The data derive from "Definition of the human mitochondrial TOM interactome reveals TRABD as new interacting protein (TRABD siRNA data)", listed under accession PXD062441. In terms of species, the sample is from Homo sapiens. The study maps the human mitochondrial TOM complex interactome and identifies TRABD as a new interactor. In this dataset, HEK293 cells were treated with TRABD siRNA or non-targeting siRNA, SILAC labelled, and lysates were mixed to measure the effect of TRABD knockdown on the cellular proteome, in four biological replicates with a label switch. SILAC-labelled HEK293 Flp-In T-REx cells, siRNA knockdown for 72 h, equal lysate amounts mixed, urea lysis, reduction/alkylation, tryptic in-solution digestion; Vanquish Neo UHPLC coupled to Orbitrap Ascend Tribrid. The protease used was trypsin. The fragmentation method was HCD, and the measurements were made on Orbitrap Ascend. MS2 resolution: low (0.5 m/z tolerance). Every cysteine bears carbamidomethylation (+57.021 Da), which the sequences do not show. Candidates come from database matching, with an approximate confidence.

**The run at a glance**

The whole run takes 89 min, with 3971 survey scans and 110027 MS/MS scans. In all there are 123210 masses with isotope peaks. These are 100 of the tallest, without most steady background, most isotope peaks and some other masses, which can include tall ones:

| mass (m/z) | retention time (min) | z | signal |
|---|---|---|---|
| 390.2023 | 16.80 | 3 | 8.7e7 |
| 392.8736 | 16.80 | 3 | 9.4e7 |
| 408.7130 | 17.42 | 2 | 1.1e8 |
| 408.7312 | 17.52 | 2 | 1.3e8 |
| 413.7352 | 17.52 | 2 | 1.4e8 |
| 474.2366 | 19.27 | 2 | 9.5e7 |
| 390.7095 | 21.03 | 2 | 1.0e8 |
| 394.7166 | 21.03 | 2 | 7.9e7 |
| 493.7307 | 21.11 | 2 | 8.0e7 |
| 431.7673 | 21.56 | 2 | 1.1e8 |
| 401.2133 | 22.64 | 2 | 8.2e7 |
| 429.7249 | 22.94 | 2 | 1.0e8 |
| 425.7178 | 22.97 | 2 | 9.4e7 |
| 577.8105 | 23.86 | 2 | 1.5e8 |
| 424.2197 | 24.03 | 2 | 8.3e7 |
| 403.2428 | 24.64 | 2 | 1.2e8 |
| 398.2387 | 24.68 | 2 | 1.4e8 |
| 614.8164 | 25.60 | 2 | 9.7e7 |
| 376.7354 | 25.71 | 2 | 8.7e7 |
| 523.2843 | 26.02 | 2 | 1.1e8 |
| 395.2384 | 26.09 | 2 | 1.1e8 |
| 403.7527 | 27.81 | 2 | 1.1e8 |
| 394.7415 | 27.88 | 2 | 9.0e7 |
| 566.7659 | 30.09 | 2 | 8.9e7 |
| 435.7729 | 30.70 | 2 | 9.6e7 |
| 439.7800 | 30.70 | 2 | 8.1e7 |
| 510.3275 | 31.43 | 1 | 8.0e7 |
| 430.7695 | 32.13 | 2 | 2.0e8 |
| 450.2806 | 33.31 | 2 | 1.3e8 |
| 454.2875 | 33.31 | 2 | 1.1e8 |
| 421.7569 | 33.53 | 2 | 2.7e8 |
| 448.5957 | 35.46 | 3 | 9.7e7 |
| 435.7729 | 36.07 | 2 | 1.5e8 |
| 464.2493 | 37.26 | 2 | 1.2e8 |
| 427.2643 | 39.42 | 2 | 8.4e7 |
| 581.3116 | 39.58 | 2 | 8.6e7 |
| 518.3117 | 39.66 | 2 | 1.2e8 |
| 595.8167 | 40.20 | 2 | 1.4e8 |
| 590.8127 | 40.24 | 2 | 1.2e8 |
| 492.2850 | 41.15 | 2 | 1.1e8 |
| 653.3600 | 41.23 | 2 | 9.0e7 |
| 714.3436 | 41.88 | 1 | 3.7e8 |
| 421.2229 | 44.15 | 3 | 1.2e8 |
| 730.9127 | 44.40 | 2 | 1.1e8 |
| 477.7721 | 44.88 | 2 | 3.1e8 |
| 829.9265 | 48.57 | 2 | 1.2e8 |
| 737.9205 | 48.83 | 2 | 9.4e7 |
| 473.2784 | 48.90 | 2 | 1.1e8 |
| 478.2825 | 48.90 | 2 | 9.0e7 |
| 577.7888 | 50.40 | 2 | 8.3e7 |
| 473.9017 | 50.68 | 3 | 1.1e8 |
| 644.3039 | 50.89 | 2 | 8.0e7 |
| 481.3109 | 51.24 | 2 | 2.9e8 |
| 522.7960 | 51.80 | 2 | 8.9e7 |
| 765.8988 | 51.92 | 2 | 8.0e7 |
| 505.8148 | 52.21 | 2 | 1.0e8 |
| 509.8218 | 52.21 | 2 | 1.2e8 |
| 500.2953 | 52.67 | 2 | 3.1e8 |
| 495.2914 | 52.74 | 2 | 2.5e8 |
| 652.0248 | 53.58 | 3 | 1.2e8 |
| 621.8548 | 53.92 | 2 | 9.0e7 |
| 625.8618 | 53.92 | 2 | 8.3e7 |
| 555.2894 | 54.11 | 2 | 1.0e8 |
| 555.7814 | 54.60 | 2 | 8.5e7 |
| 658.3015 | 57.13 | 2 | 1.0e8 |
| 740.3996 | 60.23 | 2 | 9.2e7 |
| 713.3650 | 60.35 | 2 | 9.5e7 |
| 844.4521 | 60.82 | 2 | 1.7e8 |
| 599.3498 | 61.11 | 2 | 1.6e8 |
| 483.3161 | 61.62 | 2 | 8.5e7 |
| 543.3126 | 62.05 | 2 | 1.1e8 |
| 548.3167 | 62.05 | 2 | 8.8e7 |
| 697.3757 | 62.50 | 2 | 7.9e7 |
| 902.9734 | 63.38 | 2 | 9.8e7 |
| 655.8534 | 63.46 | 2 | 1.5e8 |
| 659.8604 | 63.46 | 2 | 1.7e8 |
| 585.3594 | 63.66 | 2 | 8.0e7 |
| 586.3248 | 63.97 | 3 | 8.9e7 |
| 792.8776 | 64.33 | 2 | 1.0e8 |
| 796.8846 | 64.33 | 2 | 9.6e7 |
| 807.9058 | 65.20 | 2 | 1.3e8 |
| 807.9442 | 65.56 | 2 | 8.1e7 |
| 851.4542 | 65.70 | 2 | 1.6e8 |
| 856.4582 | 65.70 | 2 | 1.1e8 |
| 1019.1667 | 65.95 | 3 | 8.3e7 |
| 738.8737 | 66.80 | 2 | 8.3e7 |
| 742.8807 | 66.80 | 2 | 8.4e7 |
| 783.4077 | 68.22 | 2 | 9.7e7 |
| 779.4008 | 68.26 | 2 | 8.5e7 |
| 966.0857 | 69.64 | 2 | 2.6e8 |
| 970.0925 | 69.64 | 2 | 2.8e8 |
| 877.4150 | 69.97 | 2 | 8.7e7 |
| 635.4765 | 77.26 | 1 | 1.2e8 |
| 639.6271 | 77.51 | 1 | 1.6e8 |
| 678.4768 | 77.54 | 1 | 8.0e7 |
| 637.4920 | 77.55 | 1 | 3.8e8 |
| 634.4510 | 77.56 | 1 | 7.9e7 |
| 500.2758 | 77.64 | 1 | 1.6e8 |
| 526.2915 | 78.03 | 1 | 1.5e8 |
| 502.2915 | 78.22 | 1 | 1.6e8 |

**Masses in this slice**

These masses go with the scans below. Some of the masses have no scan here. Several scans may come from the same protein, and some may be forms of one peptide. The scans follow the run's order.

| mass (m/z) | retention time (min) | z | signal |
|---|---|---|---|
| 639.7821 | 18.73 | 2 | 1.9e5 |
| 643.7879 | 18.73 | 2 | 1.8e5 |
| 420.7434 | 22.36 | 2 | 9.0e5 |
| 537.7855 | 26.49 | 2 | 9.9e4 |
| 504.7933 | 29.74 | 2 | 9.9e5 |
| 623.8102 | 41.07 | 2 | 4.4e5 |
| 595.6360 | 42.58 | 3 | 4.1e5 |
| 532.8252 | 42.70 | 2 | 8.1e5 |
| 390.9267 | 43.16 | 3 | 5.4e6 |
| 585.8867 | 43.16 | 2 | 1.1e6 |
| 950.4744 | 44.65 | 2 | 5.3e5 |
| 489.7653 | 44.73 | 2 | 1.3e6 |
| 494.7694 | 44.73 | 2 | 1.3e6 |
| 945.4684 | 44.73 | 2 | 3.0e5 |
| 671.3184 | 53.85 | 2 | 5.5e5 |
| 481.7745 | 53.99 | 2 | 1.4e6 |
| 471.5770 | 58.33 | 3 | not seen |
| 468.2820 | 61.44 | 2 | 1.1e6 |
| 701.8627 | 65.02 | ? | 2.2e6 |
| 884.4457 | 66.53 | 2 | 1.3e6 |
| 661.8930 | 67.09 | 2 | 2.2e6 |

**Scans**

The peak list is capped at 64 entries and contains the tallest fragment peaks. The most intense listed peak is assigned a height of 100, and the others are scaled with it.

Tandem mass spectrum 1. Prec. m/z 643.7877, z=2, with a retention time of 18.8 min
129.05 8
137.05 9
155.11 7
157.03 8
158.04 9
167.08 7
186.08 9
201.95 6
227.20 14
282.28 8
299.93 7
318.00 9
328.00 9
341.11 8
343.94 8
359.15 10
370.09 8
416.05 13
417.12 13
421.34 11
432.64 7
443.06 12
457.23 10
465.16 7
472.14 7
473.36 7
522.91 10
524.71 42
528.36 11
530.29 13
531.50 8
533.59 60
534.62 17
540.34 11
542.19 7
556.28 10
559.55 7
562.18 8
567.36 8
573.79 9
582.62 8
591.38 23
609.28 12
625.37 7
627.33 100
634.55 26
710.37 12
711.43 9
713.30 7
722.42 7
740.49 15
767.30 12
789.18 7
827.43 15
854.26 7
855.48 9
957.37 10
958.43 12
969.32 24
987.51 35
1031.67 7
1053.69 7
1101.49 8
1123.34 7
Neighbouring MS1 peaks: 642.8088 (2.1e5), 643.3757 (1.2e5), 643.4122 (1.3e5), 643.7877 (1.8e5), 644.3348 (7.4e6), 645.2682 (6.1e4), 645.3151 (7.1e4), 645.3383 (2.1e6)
Peak labels: [(137.05, "y1-H2O"), (155.11, "y1"), (158.04, "a2"), (186.08, "b2"), (282.28, "b3-H2O"), (443.06, "b4-NH3"), (530.29, "y4"), (609.28, "y5-H2O"), (627.33, "y5"), (722.42, "y6-H2O"), (740.49, "y6"), (827.43, "y7"), (987.51, "y8"), (1101.49, "y9")]
Matches:
1. NANCSLPSCQK[Label:13C(6)15N(2)] (prob. 0.99)
Protein: Histone acetyltransferase p300 (EP300, Q09472) (or a close relative)

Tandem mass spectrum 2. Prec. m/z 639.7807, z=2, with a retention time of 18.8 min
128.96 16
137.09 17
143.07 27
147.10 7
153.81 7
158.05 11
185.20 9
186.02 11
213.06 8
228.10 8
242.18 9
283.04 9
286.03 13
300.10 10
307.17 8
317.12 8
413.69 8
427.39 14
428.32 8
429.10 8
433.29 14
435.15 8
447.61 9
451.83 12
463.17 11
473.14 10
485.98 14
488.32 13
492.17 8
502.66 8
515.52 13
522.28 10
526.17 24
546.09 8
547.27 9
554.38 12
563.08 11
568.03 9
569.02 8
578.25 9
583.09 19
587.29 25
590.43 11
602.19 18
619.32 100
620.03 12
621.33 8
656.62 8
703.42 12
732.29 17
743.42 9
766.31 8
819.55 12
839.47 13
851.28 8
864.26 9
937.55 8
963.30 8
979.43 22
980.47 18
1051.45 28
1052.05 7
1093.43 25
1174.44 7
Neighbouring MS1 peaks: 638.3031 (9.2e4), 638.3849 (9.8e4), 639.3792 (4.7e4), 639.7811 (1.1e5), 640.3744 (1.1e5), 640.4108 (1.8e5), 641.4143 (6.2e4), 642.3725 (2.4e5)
Against scan 1, this peptide measures about 8.01 Da lighter. Recurring here: scan 1's b2. Moved by the same mass: scan 1's y1 to 147.10, y4 to 522.28, y5 to 619.32, y6 to 732.29, y8 to 979.43.
Peak labels: [(147.10, "y1"), (158.05, "a2"), (186.02, "b2"), (283.04, "b3-NH3"), (300.10, "b3"), (435.15, "y3"), (522.28, "y4"), (547.27, "b5 or y9²⁺"), (619.32, "y5"), (732.29, "y6"), (979.43, "y8"), (1093.43, "y9")]
Matches:
1. NANCSLPSCQK (prob. 0.99)
Protein: Histone acetyltransferase p300 (EP300, Q09472) (or a close relative)

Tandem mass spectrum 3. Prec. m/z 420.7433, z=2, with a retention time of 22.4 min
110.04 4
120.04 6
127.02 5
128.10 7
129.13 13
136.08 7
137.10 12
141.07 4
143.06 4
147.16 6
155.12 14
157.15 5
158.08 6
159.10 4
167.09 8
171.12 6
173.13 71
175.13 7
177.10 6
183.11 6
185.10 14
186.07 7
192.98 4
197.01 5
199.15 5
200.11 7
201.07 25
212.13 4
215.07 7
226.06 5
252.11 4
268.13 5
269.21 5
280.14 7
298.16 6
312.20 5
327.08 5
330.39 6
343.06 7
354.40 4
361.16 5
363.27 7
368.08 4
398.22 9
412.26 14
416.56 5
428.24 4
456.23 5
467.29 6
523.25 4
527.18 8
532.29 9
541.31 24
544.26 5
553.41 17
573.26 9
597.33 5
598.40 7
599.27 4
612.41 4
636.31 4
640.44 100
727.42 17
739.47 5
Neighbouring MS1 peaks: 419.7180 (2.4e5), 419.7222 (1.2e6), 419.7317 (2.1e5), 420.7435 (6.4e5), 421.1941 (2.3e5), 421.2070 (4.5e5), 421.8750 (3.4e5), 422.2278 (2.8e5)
Peak labels: [(167.09, "y1-H2O"), (173.13, "a2"), (183.11, "b2-H2O"), (185.10, "y1"), (201.07, "b2"), (298.16, "y2"), (412.26, "y3"), (523.25, "y4-H2O"), (541.31, "y4"), (640.44, "y5"), (739.47, "y6")]
Matches:
1. TVVENIR[Label:13C(6)15N(4)] (prob. 0.99)
Protein: Nuclear pore complex protein Nup107 (NUP107, P57740)

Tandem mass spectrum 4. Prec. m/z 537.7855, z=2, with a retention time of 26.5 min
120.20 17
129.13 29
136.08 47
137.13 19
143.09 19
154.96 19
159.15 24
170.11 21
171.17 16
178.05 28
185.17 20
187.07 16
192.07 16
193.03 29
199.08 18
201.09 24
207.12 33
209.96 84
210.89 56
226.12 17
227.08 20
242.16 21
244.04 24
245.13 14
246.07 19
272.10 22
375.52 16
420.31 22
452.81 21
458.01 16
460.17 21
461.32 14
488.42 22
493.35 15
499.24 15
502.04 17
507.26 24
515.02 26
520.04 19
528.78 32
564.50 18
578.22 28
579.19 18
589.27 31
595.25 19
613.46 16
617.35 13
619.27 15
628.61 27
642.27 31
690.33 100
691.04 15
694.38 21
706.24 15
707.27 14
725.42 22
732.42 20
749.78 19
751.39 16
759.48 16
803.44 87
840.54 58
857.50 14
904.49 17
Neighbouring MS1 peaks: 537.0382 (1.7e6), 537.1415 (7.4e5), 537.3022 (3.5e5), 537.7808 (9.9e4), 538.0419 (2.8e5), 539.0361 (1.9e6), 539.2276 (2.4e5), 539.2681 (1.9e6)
Peak labels: [(159.15, "b2"), (185.17, "y1"), (272.10, "y2 or b3"), (460.17, "y4"), (528.78, "precursor-H2O²⁺"), (589.27, "y5"), (690.33, "y6"), (803.44, "y7")]
Matches:
1. TGLLTETSSR[Label:13C(6)15N(4)] (prob. 0.99)
Protein: CAP-Gly domain-containing linker protein 1 (CLIP1, P30622)

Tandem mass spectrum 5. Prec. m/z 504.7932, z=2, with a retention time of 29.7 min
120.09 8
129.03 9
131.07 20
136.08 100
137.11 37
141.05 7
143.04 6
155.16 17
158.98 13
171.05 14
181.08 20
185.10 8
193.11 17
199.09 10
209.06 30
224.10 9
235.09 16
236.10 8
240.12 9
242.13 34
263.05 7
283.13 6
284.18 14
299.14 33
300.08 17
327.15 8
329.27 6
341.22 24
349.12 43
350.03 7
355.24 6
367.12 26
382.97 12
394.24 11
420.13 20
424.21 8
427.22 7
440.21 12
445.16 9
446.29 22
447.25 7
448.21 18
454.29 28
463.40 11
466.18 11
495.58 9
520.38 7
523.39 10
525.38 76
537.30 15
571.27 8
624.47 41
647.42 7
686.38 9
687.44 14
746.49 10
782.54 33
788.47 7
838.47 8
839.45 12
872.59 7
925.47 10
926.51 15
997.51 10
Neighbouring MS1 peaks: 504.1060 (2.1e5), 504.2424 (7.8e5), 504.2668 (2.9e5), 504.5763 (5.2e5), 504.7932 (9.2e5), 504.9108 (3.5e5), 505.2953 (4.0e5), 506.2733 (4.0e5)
Peak labels: [(155.16, "y1"), (199.09, "a2"), (209.06, "b2-H2O"), (242.13, "y2"), (284.18, "b3"), (341.22, "y3"), (367.12, "b4-H2O"), (440.21, "y9²⁺"), (454.29, "y4"), (466.18, "b5-H2O"), (525.38, "y5"), (537.30, "b6-H2O"), (624.47, "y6"), (782.54, "y8")]
Matches:
1. EPGTVALVSK[Label:13C(6)15N(2)] (prob. 0.99)
Protein: GrpE protein homolog 1, mitochondrial (GRPEL1, Q9HAV7)

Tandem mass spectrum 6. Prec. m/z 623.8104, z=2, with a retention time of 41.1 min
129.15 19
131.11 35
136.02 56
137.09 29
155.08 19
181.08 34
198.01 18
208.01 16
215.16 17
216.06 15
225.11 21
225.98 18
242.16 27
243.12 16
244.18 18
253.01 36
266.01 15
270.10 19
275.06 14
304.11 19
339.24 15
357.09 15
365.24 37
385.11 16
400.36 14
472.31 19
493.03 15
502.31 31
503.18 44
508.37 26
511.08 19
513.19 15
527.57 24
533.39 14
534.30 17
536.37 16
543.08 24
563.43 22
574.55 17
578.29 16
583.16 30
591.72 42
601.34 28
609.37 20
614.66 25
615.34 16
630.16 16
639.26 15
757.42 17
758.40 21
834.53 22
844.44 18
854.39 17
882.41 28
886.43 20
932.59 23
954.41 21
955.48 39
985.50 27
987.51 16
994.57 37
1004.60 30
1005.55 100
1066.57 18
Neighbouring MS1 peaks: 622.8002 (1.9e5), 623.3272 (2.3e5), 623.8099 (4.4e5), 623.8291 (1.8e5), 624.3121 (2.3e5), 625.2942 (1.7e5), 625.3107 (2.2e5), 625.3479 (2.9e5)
Peak labels: [(155.08, "y1"), (225.11, "a2"), (253.01, "b2"), (365.24, "y3"), (385.11, "a3"), (609.37, "b5"), (834.53, "y7"), (854.39, "a7"), (882.41, "b7"), (994.57, "y8")]
Matches:
1. HDCPVCLPLK[Label:13C(6)15N(2)] (prob. 0.99)
Protein: Histone acetyltransferase p300 (EP300, Q09472) (or a close relative)

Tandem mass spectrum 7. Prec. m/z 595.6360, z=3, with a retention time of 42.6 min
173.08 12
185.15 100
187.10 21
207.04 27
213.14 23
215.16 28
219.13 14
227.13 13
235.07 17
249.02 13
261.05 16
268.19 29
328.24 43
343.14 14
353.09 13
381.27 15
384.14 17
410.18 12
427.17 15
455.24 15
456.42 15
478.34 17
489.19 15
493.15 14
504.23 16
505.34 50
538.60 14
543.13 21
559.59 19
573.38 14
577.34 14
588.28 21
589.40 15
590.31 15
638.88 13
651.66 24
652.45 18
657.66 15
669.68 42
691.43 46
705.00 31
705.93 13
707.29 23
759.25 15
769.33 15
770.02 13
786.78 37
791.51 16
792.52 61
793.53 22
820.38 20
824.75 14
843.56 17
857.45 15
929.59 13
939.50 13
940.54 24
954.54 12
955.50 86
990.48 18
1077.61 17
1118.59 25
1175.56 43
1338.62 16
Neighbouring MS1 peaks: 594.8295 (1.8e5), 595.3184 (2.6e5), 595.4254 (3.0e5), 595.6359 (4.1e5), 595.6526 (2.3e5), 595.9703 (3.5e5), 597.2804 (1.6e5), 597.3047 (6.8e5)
Peak labels: [(185.15, "y1"), (213.14, "b2"), (478.34, "y8²⁺"), (505.34, "y4"), (588.28, "y10²⁺"), (669.68, "y11²⁺"), (691.43, "y6"), (786.78, "y13²⁺"), (792.52, "y7"), (793.53, "y7 M+1"), (843.56, "y14²⁺"), (955.50, "y8"), (1118.59, "y9"), (1175.56, "y10"), (1338.62, "y11")]
Matches:
1. VLYAYGYYTGEPSK[Label:13C(6)15N(2)]R[Label:13C(6)15N(4)] (prob. 0.99)
Protein: Glutathione S-transferase 3, mitochondrial (MGST3, O14880)

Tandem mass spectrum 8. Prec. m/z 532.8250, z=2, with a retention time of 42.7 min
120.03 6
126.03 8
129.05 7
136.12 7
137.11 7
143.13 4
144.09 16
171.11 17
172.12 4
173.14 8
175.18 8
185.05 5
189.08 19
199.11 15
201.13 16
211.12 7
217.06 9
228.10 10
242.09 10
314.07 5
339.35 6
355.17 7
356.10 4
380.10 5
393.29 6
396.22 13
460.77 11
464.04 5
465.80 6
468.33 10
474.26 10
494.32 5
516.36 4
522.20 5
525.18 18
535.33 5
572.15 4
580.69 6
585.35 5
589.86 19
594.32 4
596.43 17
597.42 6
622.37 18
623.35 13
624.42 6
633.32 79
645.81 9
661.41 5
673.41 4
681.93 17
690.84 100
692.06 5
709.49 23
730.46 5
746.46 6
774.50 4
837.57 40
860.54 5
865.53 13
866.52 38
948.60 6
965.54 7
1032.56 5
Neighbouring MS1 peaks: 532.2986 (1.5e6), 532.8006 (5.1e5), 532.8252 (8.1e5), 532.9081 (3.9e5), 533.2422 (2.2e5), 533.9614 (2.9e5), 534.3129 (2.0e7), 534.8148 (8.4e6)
Peak labels: [(185.05, "y1"), (211.12, "b2-NH3"), (228.10, "b2"), (242.09, "y2"), (468.33, "y4"), (596.43, "y5"), (709.49, "y6"), (837.57, "y7"), (948.60, "y8-NH3"), (965.54, "y8")]
Matches:
1. VQQIQLLGR[Label:13C(6)15N(4)] (prob. 0.99)
Protein: Golgi-associated PDZ and coiled-coil motif-containing protein (GOPC, Q9HD26)

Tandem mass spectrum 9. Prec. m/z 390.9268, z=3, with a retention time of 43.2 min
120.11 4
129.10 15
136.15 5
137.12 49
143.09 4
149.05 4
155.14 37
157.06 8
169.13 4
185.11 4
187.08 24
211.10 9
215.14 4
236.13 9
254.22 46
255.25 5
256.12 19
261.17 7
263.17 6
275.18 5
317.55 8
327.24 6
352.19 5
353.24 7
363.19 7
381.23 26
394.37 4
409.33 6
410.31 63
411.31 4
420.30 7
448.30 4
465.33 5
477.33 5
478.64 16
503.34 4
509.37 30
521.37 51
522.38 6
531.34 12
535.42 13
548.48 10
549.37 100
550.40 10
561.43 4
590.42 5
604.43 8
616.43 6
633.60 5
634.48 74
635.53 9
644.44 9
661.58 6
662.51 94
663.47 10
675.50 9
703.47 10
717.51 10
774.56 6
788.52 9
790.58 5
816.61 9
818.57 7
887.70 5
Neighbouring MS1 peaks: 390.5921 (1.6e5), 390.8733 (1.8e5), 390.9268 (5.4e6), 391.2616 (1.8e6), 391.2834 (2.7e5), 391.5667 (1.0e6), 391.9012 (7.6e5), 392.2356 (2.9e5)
Peak labels: [(137.12, "y1-H2O"), (155.14, "y1"), (187.08, "a2"), (215.14, "b2"), (236.13, "y2-H2O"), (254.22, "y2"), (275.18, "b5²⁺"), (381.23, "b3 or b7²⁺"), (410.31, "y4"), (411.31, "y4 M+1"), (509.37, "y5"), (531.34, "b5-H2O"), (535.42, "y10²⁺"), (549.37, "b5"), (550.40, "b5 M+1"), (644.44, "b6-H2O"), (662.51, "b6"), (663.47, "b6 M+1"), (790.58, "y8"), (818.57, "b8")]
Matches:
1. TLR[Label:13C(6)15N(4)]PALVGVVK[Label:13C(6)15N(2)] (prob. 0.99)
Protein: GrpE protein homolog 1, mitochondrial (GRPEL1, Q9HAV7)

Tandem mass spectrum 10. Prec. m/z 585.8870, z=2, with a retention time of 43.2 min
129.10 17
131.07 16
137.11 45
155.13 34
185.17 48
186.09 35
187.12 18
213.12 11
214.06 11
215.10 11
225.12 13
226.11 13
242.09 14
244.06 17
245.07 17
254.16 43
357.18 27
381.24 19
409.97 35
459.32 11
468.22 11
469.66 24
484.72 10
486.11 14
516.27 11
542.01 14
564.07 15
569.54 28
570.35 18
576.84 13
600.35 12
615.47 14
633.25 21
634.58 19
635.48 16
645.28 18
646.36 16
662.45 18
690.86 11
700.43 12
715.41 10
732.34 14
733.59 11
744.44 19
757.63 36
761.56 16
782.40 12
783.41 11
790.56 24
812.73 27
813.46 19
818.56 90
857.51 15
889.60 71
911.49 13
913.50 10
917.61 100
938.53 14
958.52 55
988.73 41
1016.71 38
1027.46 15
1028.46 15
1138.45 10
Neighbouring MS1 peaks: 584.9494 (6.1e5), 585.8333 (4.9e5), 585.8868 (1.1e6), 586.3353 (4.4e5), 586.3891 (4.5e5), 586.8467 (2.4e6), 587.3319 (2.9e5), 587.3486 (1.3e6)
The same neutral mass as scan 9, at another charge and at about the same time. The peaks in common include scan 9's b6, b8, y1, y2 and y8.
Peak labels: [(137.11, "y1-H2O"), (155.13, "y1"), (254.16, "y2"), (381.24, "b3"), (409.97, "b8²⁺"), (576.84, "precursor-H2O²⁺"), (662.45, "b6"), (744.44, "b7-NH3"), (761.56, "b7"), (790.56, "y8"), (818.56, "b8"), (917.61, "b9"), (1016.71, "b10")]
Matches:
1. TLR[Label:13C(6)15N(4)]PALVGVVK[Label:13C(6)15N(2)] (prob. 0.99)
Protein: GrpE protein homolog 1, mitochondrial (GRPEL1, Q9HAV7)

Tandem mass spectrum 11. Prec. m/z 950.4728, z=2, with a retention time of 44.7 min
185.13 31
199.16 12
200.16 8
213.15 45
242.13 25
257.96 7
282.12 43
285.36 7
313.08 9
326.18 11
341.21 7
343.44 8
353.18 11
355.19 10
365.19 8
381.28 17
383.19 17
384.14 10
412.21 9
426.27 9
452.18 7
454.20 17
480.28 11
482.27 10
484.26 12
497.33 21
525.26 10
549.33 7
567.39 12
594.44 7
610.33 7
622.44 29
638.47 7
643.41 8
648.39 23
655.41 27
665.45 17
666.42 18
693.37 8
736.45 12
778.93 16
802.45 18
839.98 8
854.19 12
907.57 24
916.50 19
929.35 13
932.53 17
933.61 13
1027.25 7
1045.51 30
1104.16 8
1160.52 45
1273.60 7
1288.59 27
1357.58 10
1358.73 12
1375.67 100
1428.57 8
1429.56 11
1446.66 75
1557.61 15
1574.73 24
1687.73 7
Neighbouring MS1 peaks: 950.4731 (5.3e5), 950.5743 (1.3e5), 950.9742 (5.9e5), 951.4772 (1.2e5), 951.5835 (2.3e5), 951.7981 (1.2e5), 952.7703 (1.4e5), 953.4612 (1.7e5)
Peak labels: [(185.13, "y1 or a2"), (213.15, "b2"), (282.12, "y2"), (326.18, "b3"), (365.19, "y3-H2O"), (383.19, "y3"), (426.27, "a4"), (454.20, "b4"), (484.26, "y4"), (497.33, "a5"), (525.26, "b5"), (594.44, "b6-H2O"), (638.47, "y6-NH3"), (655.41, "y6"), (778.93, "y14-H2O²⁺"), (802.45, "y7"), (916.50, "y8"), (1045.51, "y9"), (1160.52, "y10"), (1288.59, "y11"), (1357.58, "y12-H2O"), (1375.67, "y12"), (1428.57, "y13-H2O"), (1429.56, "y13-NH3"), (1446.66, "y13"), (1557.61, "y14-NH3"), (1574.73, "y14"), (1687.73, "y15")]
Matches:
1. VLLQASQDENFGNTTPR[Label:13C(6)15N(4)] (prob. 0.99)
Protein: Nuclear pore complex protein Nup107 (NUP107, P57740)

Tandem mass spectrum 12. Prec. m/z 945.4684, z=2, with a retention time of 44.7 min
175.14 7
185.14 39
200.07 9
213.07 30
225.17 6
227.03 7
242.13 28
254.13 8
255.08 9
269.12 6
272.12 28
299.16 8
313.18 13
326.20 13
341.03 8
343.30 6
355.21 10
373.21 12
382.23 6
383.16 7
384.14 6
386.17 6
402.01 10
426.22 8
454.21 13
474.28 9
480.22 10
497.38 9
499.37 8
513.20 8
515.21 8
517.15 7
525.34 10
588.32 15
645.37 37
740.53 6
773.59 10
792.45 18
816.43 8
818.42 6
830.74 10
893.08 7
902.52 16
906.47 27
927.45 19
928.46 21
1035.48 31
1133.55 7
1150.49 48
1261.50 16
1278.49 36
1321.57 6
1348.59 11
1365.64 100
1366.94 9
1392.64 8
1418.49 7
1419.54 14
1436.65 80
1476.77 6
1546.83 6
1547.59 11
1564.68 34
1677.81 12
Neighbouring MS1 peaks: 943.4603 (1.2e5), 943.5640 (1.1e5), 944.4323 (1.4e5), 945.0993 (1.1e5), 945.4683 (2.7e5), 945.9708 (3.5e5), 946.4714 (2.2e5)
Compared with scan 11, the neutral mass is about 10.01 Da lighter. Shared peaks include that scan's b2, b3, b4 and b5. Moved by the same mass: that scan's y2 to 272.12, y3 to 373.21, y4 to 474.28, y6 to 645.37, y7 to 792.45.
Peak labels: [(175.14, "y1"), (185.14, "a2"), (213.07, "b2"), (254.13, "y2-H2O"), (255.08, "y2-NH3"), (272.12, "y2"), (326.20, "b3"), (355.21, "y3-H2O"), (373.21, "y3"), (426.22, "a4"), (454.21, "b4"), (474.28, "y4"), (497.38, "a5"), (525.34, "b5"), (588.32, "y5"), (645.37, "y6"), (740.53, "b7"), (792.45, "y7"), (906.47, "y8"), (1035.48, "y9"), (1133.55, "y10-NH3"), (1150.49, "y10"), (1261.50, "y11-NH3"), (1278.49, "y11"), (1348.59, "y12-NH3"), (1365.64, "y12"), (1418.49, "y13-H2O"), (1419.54, "y13-NH3"), (1436.65, "y13"), (1546.83, "y14-H2O"), (1547.59, "y14-NH3"), (1564.68, "y14"), (1677.81, "y15")]
Matches:
1. VLLQASQDENFGNTTPR (prob. 0.99)
Protein: Nuclear pore complex protein Nup107 (NUP107, P57740)

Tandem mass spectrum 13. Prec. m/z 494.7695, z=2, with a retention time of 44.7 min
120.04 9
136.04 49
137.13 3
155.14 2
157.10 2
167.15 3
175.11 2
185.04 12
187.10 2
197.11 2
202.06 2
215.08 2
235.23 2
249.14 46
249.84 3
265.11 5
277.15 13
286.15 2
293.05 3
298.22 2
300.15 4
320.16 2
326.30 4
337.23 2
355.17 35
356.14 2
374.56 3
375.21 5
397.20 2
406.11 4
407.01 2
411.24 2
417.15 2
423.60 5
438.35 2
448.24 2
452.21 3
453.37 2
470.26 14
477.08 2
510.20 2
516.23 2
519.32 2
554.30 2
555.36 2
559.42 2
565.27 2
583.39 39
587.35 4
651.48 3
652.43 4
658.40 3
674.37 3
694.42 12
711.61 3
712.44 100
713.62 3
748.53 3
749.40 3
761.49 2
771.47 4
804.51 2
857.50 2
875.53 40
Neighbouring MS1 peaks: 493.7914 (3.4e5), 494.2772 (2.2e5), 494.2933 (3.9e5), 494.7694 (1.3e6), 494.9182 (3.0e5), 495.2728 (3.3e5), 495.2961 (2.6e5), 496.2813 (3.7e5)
Peak labels: [(136.04, "immonium Y"), (167.15, "y1-H2O"), (185.04, "y1"), (249.14, "a2"), (277.15, "b2"), (337.23, "y3-H2O"), (355.17, "y3"), (356.14, "y3 M+1"), (406.11, "b3"), (452.21, "y4-H2O"), (470.26, "y4"), (583.39, "y5"), (694.42, "y6-H2O"), (712.44, "y6"), (713.62, "y6 M+1"), (875.53, "y7")]
Matches:
1. LYELDGLR[Label:13C(6)15N(4)] (prob. 0.99)
Protein: Ubiquitin carboxyl-terminal hydrolase isozyme L5 (UCHL5, Q9Y5K5)

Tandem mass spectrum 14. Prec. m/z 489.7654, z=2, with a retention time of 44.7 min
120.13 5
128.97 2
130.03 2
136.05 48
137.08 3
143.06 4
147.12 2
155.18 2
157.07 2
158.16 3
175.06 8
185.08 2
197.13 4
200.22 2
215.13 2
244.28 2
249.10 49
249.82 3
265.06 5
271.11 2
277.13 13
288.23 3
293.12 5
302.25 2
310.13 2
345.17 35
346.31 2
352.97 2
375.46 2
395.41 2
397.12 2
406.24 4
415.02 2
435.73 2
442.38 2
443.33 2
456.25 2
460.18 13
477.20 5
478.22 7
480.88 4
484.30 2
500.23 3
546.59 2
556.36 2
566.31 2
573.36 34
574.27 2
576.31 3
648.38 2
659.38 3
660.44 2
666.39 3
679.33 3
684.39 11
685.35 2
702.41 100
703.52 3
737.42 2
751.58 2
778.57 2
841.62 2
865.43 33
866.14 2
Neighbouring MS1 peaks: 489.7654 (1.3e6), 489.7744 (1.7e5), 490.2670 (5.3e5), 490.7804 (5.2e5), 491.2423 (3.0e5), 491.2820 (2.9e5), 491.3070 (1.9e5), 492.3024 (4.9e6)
Compared with scan 13, the neutral mass is about 10.01 Da lighter. The peaks in common include scan 13's b2 and b3. Shifted by that mass: scan 13's y1 to 175.06, y3 to 345.17, y4 to 460.18, y5 to 573.36, y6 to 702.41.
Peak labels: [(136.05, "immonium Y"), (157.07, "y1-H2O"), (158.16, "y1-NH3"), (175.06, "y1"), (249.10, "a2"), (271.11, "y2-NH3"), (277.13, "b2"), (288.23, "y2"), (345.17, "y3"), (406.24, "b3"), (460.18, "y4"), (480.88, "precursor-H2O²⁺"), (573.36, "y5"), (574.27, "y5 M+1"), (684.39, "y6-H2O"), (702.41, "y6"), (703.52, "y6 M+1"), (865.43, "y7")]
Matches:
1. LYELDGLR (prob. 0.99)
Protein: Ubiquitin carboxyl-terminal hydrolase isozyme L5 (UCHL5, Q9Y5K5)

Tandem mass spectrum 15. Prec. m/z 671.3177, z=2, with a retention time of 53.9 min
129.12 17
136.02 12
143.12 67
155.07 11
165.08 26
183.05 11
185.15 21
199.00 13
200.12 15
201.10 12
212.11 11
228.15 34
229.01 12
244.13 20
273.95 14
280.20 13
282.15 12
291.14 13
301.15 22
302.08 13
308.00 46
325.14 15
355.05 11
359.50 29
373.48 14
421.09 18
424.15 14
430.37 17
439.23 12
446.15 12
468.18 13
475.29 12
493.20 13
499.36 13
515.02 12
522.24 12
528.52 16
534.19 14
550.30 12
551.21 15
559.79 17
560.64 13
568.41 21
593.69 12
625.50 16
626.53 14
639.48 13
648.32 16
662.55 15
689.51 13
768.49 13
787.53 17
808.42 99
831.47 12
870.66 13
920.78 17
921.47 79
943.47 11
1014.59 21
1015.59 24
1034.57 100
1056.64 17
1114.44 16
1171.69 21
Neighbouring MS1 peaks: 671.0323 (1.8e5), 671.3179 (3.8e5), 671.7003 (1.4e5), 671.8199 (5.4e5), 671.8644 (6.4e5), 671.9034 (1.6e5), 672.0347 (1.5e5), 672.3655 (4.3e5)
Peak labels: [(136.02, "immonium Y"), (185.15, "y1"), (280.20, "a2"), (308.00, "b2"), (421.09, "b3"), (534.19, "y4 or b4"), (648.32, "y5"), (662.55, "precursor-H2O²⁺"), (808.42, "y6"), (921.47, "y7"), (943.47, "a7"), (1034.57, "y8")]
Matches:
1. FCLICNYVSR[Label:13C(6)15N(4)] (prob. 0.99)
Protein: Replication factor C subunit 4 (RFC4, P35249)

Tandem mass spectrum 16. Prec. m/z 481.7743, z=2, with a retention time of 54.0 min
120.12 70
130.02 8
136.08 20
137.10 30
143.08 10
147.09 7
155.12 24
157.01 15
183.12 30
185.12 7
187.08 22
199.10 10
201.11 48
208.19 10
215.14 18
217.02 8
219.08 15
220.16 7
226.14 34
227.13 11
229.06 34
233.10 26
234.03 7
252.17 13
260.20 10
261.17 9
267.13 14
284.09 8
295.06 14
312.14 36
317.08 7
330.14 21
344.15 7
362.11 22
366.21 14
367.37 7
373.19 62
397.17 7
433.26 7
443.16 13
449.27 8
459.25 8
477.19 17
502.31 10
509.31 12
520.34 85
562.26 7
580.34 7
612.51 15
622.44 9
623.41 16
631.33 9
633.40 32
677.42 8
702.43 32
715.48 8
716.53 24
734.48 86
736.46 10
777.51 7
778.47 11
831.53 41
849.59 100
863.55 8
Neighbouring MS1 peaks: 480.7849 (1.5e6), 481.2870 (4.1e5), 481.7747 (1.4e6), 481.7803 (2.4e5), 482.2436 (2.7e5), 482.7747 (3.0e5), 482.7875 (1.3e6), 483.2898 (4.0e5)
Peak labels: [(120.12, "immonium F"), (137.10, "y1-H2O"), (155.12, "y1"), (201.11, "a2"), (208.19, "y2-H2O"), (226.14, "y2"), (229.06, "b2"), (312.14, "b3-H2O"), (330.14, "b3"), (373.19, "y3"), (443.16, "b4"), (502.31, "y4-H2O"), (520.34, "y4"), (562.26, "a5"), (633.40, "y5"), (734.48, "y6"), (849.59, "y7")]
Matches:
1. LDTIFFAK[Label:13C(6)15N(2)] (prob. 0.99)
Protein: Ubiquitin carboxyl-terminal hydrolase isozyme L5 (UCHL5, Q9Y5K5)

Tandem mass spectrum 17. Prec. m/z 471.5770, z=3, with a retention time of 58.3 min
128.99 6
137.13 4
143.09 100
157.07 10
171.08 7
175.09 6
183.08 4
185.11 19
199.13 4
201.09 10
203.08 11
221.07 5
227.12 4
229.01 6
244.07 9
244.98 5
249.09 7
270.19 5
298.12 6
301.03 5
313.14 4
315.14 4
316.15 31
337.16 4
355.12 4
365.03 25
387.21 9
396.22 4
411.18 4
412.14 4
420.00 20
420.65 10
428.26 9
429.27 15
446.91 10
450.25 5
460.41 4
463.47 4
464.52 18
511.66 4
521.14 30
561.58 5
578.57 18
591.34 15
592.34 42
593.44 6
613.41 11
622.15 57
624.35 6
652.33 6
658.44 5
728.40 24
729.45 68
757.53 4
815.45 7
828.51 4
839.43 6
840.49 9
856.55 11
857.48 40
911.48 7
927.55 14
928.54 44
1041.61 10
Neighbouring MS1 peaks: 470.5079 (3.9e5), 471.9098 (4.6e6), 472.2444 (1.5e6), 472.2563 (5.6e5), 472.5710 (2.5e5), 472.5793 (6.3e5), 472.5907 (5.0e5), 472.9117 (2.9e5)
Peak labels: [(185.11, "y1"), (298.12, "y2-H2O"), (316.15, "y2"), (337.16, "y6²⁺"), (429.27, "y8²⁺"), (460.41, "y4"), (521.14, "b10²⁺ or y10²⁺"), (578.57, "y11²⁺"), (839.43, "b8"), (840.49, "y8-NH3"), (857.48, "y8"), (1041.61, "y10")]
Matches:
1. QENALAIVNSGMR[Label:13C(6)15N(4)] (prob. 0.55)
2. GGNVTLPCKFYR via the M+1 peak (prob. 0.15)
Protein: Aldehyde oxidase (AOX1, Q06278), if the peptide is right

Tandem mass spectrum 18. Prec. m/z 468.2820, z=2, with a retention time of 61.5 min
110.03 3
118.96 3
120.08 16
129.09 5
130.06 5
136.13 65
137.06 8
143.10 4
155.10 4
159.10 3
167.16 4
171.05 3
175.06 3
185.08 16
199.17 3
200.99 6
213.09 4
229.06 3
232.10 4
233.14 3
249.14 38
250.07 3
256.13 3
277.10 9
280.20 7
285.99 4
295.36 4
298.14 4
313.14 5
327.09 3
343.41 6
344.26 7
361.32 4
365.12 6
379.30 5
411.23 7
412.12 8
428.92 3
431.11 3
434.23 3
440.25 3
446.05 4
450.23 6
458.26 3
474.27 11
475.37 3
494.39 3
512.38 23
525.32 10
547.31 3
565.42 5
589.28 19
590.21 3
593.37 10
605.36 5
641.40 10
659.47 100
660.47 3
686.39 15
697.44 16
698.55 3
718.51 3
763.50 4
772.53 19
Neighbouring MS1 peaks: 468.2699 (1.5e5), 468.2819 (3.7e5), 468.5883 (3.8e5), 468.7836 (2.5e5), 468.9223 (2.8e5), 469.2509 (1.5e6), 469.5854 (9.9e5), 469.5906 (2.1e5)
Peak labels: [(120.08, "immonium F"), (167.16, "y1-H2O"), (185.08, "y1"), (249.14, "a2"), (277.10, "b2"), (280.20, "y2-H2O"), (411.23, "y3"), (494.39, "y4-H2O"), (512.38, "y4"), (525.32, "b4"), (641.40, "y5-H2O"), (659.47, "y5"), (660.47, "y5 M+1"), (772.53, "y6")]
Matches:
1. YLFTLIR[Label:13C(6)15N(4)] (prob. 0.99)
Protein: Nuclear pore complex protein Nup107 (NUP107, P57740)

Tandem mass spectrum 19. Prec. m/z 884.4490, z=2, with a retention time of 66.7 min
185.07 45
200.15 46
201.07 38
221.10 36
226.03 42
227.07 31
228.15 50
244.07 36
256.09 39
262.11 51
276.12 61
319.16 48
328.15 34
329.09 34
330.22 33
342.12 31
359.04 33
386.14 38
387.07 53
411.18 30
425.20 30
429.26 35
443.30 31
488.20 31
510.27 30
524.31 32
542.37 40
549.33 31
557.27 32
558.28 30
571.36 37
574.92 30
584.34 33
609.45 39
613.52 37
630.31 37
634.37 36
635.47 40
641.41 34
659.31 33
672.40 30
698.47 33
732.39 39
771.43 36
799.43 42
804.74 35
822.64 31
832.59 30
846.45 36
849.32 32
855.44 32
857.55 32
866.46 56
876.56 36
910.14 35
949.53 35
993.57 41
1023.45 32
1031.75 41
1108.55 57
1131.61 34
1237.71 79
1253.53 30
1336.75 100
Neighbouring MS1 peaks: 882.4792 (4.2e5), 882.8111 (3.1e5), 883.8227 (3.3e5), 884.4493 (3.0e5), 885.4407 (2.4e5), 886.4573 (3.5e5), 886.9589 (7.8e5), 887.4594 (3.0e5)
Peak labels: [(185.07, "y1"), (244.07, "b2-H2O"), (262.11, "b2"), (319.16, "b3"), (411.18, "y3"), (732.39, "y6"), (846.45, "y7"), (993.57, "y8"), (1108.55, "y9"), (1237.71, "y10"), (1336.75, "y11")]
Matches:
1. FNGIVEDFNYGTLLR[Label:13C(6)15N(4)] (prob. 0.99)
Protein: Protein PBDC1 (PBDC1, Q9BVG4)

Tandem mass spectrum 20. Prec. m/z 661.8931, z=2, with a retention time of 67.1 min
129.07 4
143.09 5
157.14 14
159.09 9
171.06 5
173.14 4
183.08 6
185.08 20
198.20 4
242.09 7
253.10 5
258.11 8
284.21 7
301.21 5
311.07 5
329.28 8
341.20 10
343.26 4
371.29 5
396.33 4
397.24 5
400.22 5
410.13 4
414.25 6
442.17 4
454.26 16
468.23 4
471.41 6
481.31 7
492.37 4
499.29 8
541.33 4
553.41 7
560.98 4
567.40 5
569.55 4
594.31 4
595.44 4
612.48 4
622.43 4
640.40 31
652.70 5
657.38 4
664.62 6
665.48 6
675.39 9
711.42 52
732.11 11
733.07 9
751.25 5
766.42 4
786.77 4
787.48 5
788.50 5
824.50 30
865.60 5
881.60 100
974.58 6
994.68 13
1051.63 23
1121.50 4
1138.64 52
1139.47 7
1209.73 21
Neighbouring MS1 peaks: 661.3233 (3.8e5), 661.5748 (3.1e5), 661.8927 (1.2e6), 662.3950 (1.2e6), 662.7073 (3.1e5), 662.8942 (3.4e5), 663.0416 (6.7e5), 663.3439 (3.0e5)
Peak labels: [(157.14, "a2"), (159.09, "immonium W"), (185.08, "y1 or b2"), (242.09, "y2"), (301.21, "a4"), (329.28, "b4"), (341.20, "y3"), (414.25, "a5"), (442.17, "b5"), (454.26, "y4"), (481.31, "b6-H2O"), (499.29, "b6"), (594.31, "b7-H2O"), (612.48, "b7"), (622.43, "y5-H2O"), (640.40, "y5"), (665.48, "b8-H2O"), (711.42, "y6"), (824.50, "y7"), (881.60, "y8"), (994.68, "y9"), (1051.63, "y10"), (1138.64, "y11"), (1139.47, "y11 M+1"), (1209.73, "y12")]
Matches:
1. IASGLGLAWIVGR[Label:13C(6)15N(4)] (prob. 0.99)
Protein: Glutathione S-transferase 3, mitochondrial (MGST3, O14880)

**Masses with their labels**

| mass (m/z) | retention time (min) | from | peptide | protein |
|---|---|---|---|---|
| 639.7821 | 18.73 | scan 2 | NANCSLPSCQK | EP300 (or a close relative) |
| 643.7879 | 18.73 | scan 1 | NANCSLPSCQK[Label:13C(6)15N(2)] | EP300 (or a close relative) |
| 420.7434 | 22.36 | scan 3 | TVVENIR[Label:13C(6)15N(4)] | NUP107 |
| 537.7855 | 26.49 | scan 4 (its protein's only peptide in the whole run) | TGLLTETSSR[Label:13C(6)15N(4)] | CLIP1 (rests on one peptide) |
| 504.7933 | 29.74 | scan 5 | EPGTVALVSK[Label:13C(6)15N(2)] | GRPEL1 |
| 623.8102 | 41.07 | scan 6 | HDCPVCLPLK[Label:13C(6)15N(2)] | EP300 (or a close relative) |
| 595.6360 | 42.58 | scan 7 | VLYAYGYYTGEPSK[Label:13C(6)15N(2)]R[Label:13C(6)15N(4)] | MGST3 |
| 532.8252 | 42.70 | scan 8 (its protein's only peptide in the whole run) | VQQIQLLGR[Label:13C(6)15N(4)] | GOPC (rests on one peptide) |
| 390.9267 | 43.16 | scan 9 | TLR[Label:13C(6)15N(4)]PALVGVVK[Label:13C(6)15N(2)] | GRPEL1 |
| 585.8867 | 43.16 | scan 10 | TLR[Label:13C(6)15N(4)]PALVGVVK[Label:13C(6)15N(2)] | GRPEL1 |
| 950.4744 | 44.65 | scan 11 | VLLQASQDENFGNTTPR[Label:13C(6)15N(4)] | NUP107 |
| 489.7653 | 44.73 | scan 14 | LYELDGLR | UCHL5 |
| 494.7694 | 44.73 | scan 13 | LYELDGLR[Label:13C(6)15N(4)] | UCHL5 |
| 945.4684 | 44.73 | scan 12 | VLLQASQDENFGNTTPR | NUP107 |
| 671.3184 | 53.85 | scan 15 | FCLICNYVSR[Label:13C(6)15N(4)] | RFC4 |
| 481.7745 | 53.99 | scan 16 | LDTIFFAK[Label:13C(6)15N(2)] | UCHL5 |
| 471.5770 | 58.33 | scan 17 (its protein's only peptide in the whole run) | QENALAIVNSGMR[Label:13C(6)15N(4)] (uncertain) | AOX1, if the peptide is right (rests on one peptide) |
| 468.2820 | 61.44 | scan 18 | YLFTLIR[Label:13C(6)15N(4)] | NUP107 |
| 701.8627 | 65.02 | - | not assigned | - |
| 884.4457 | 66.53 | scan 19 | FNGIVEDFNYGTLLR[Label:13C(6)15N(4)] | PBDC1 |
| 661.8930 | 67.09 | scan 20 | IASGLGLAWIVGR[Label:13C(6)15N(4)] | MGST3 |

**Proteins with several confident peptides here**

- Scans 1, 2 and 6: 2 peptides of Histone acetyltransferase p300 (EP300, Q09472). These scans cover residues 409-418 and 1750-1760 of its 2414 residues. Each could also come from a close relative.
- Scans 3, 11, 12 and 18: 3 peptides of Nuclear pore complex protein Nup107 (NUP107, P57740). These scans cover residues 32-48, 349-355 and 638-644 of its 925 residues.
- Scans 5, 9 and 10: 2 peptides of GrpE protein homolog 1, mitochondrial (GRPEL1, Q9HAV7). These scans cover residues 187-196 and 205-215 of its 217 residues.
- Scans 7 and 20: 2 peptides of Glutathione S-transferase 3, mitochondrial (MGST3, O14880). These scans cover residues 85-112 of its 152 residues.
- Scans 13, 14 and 16: 2 peptides of Ubiquitin carboxyl-terminal hydrolase isozyme L5 (UCHL5, Q9Y5K5). These scans cover residues 74-81 and 175-182 of its 329 residues.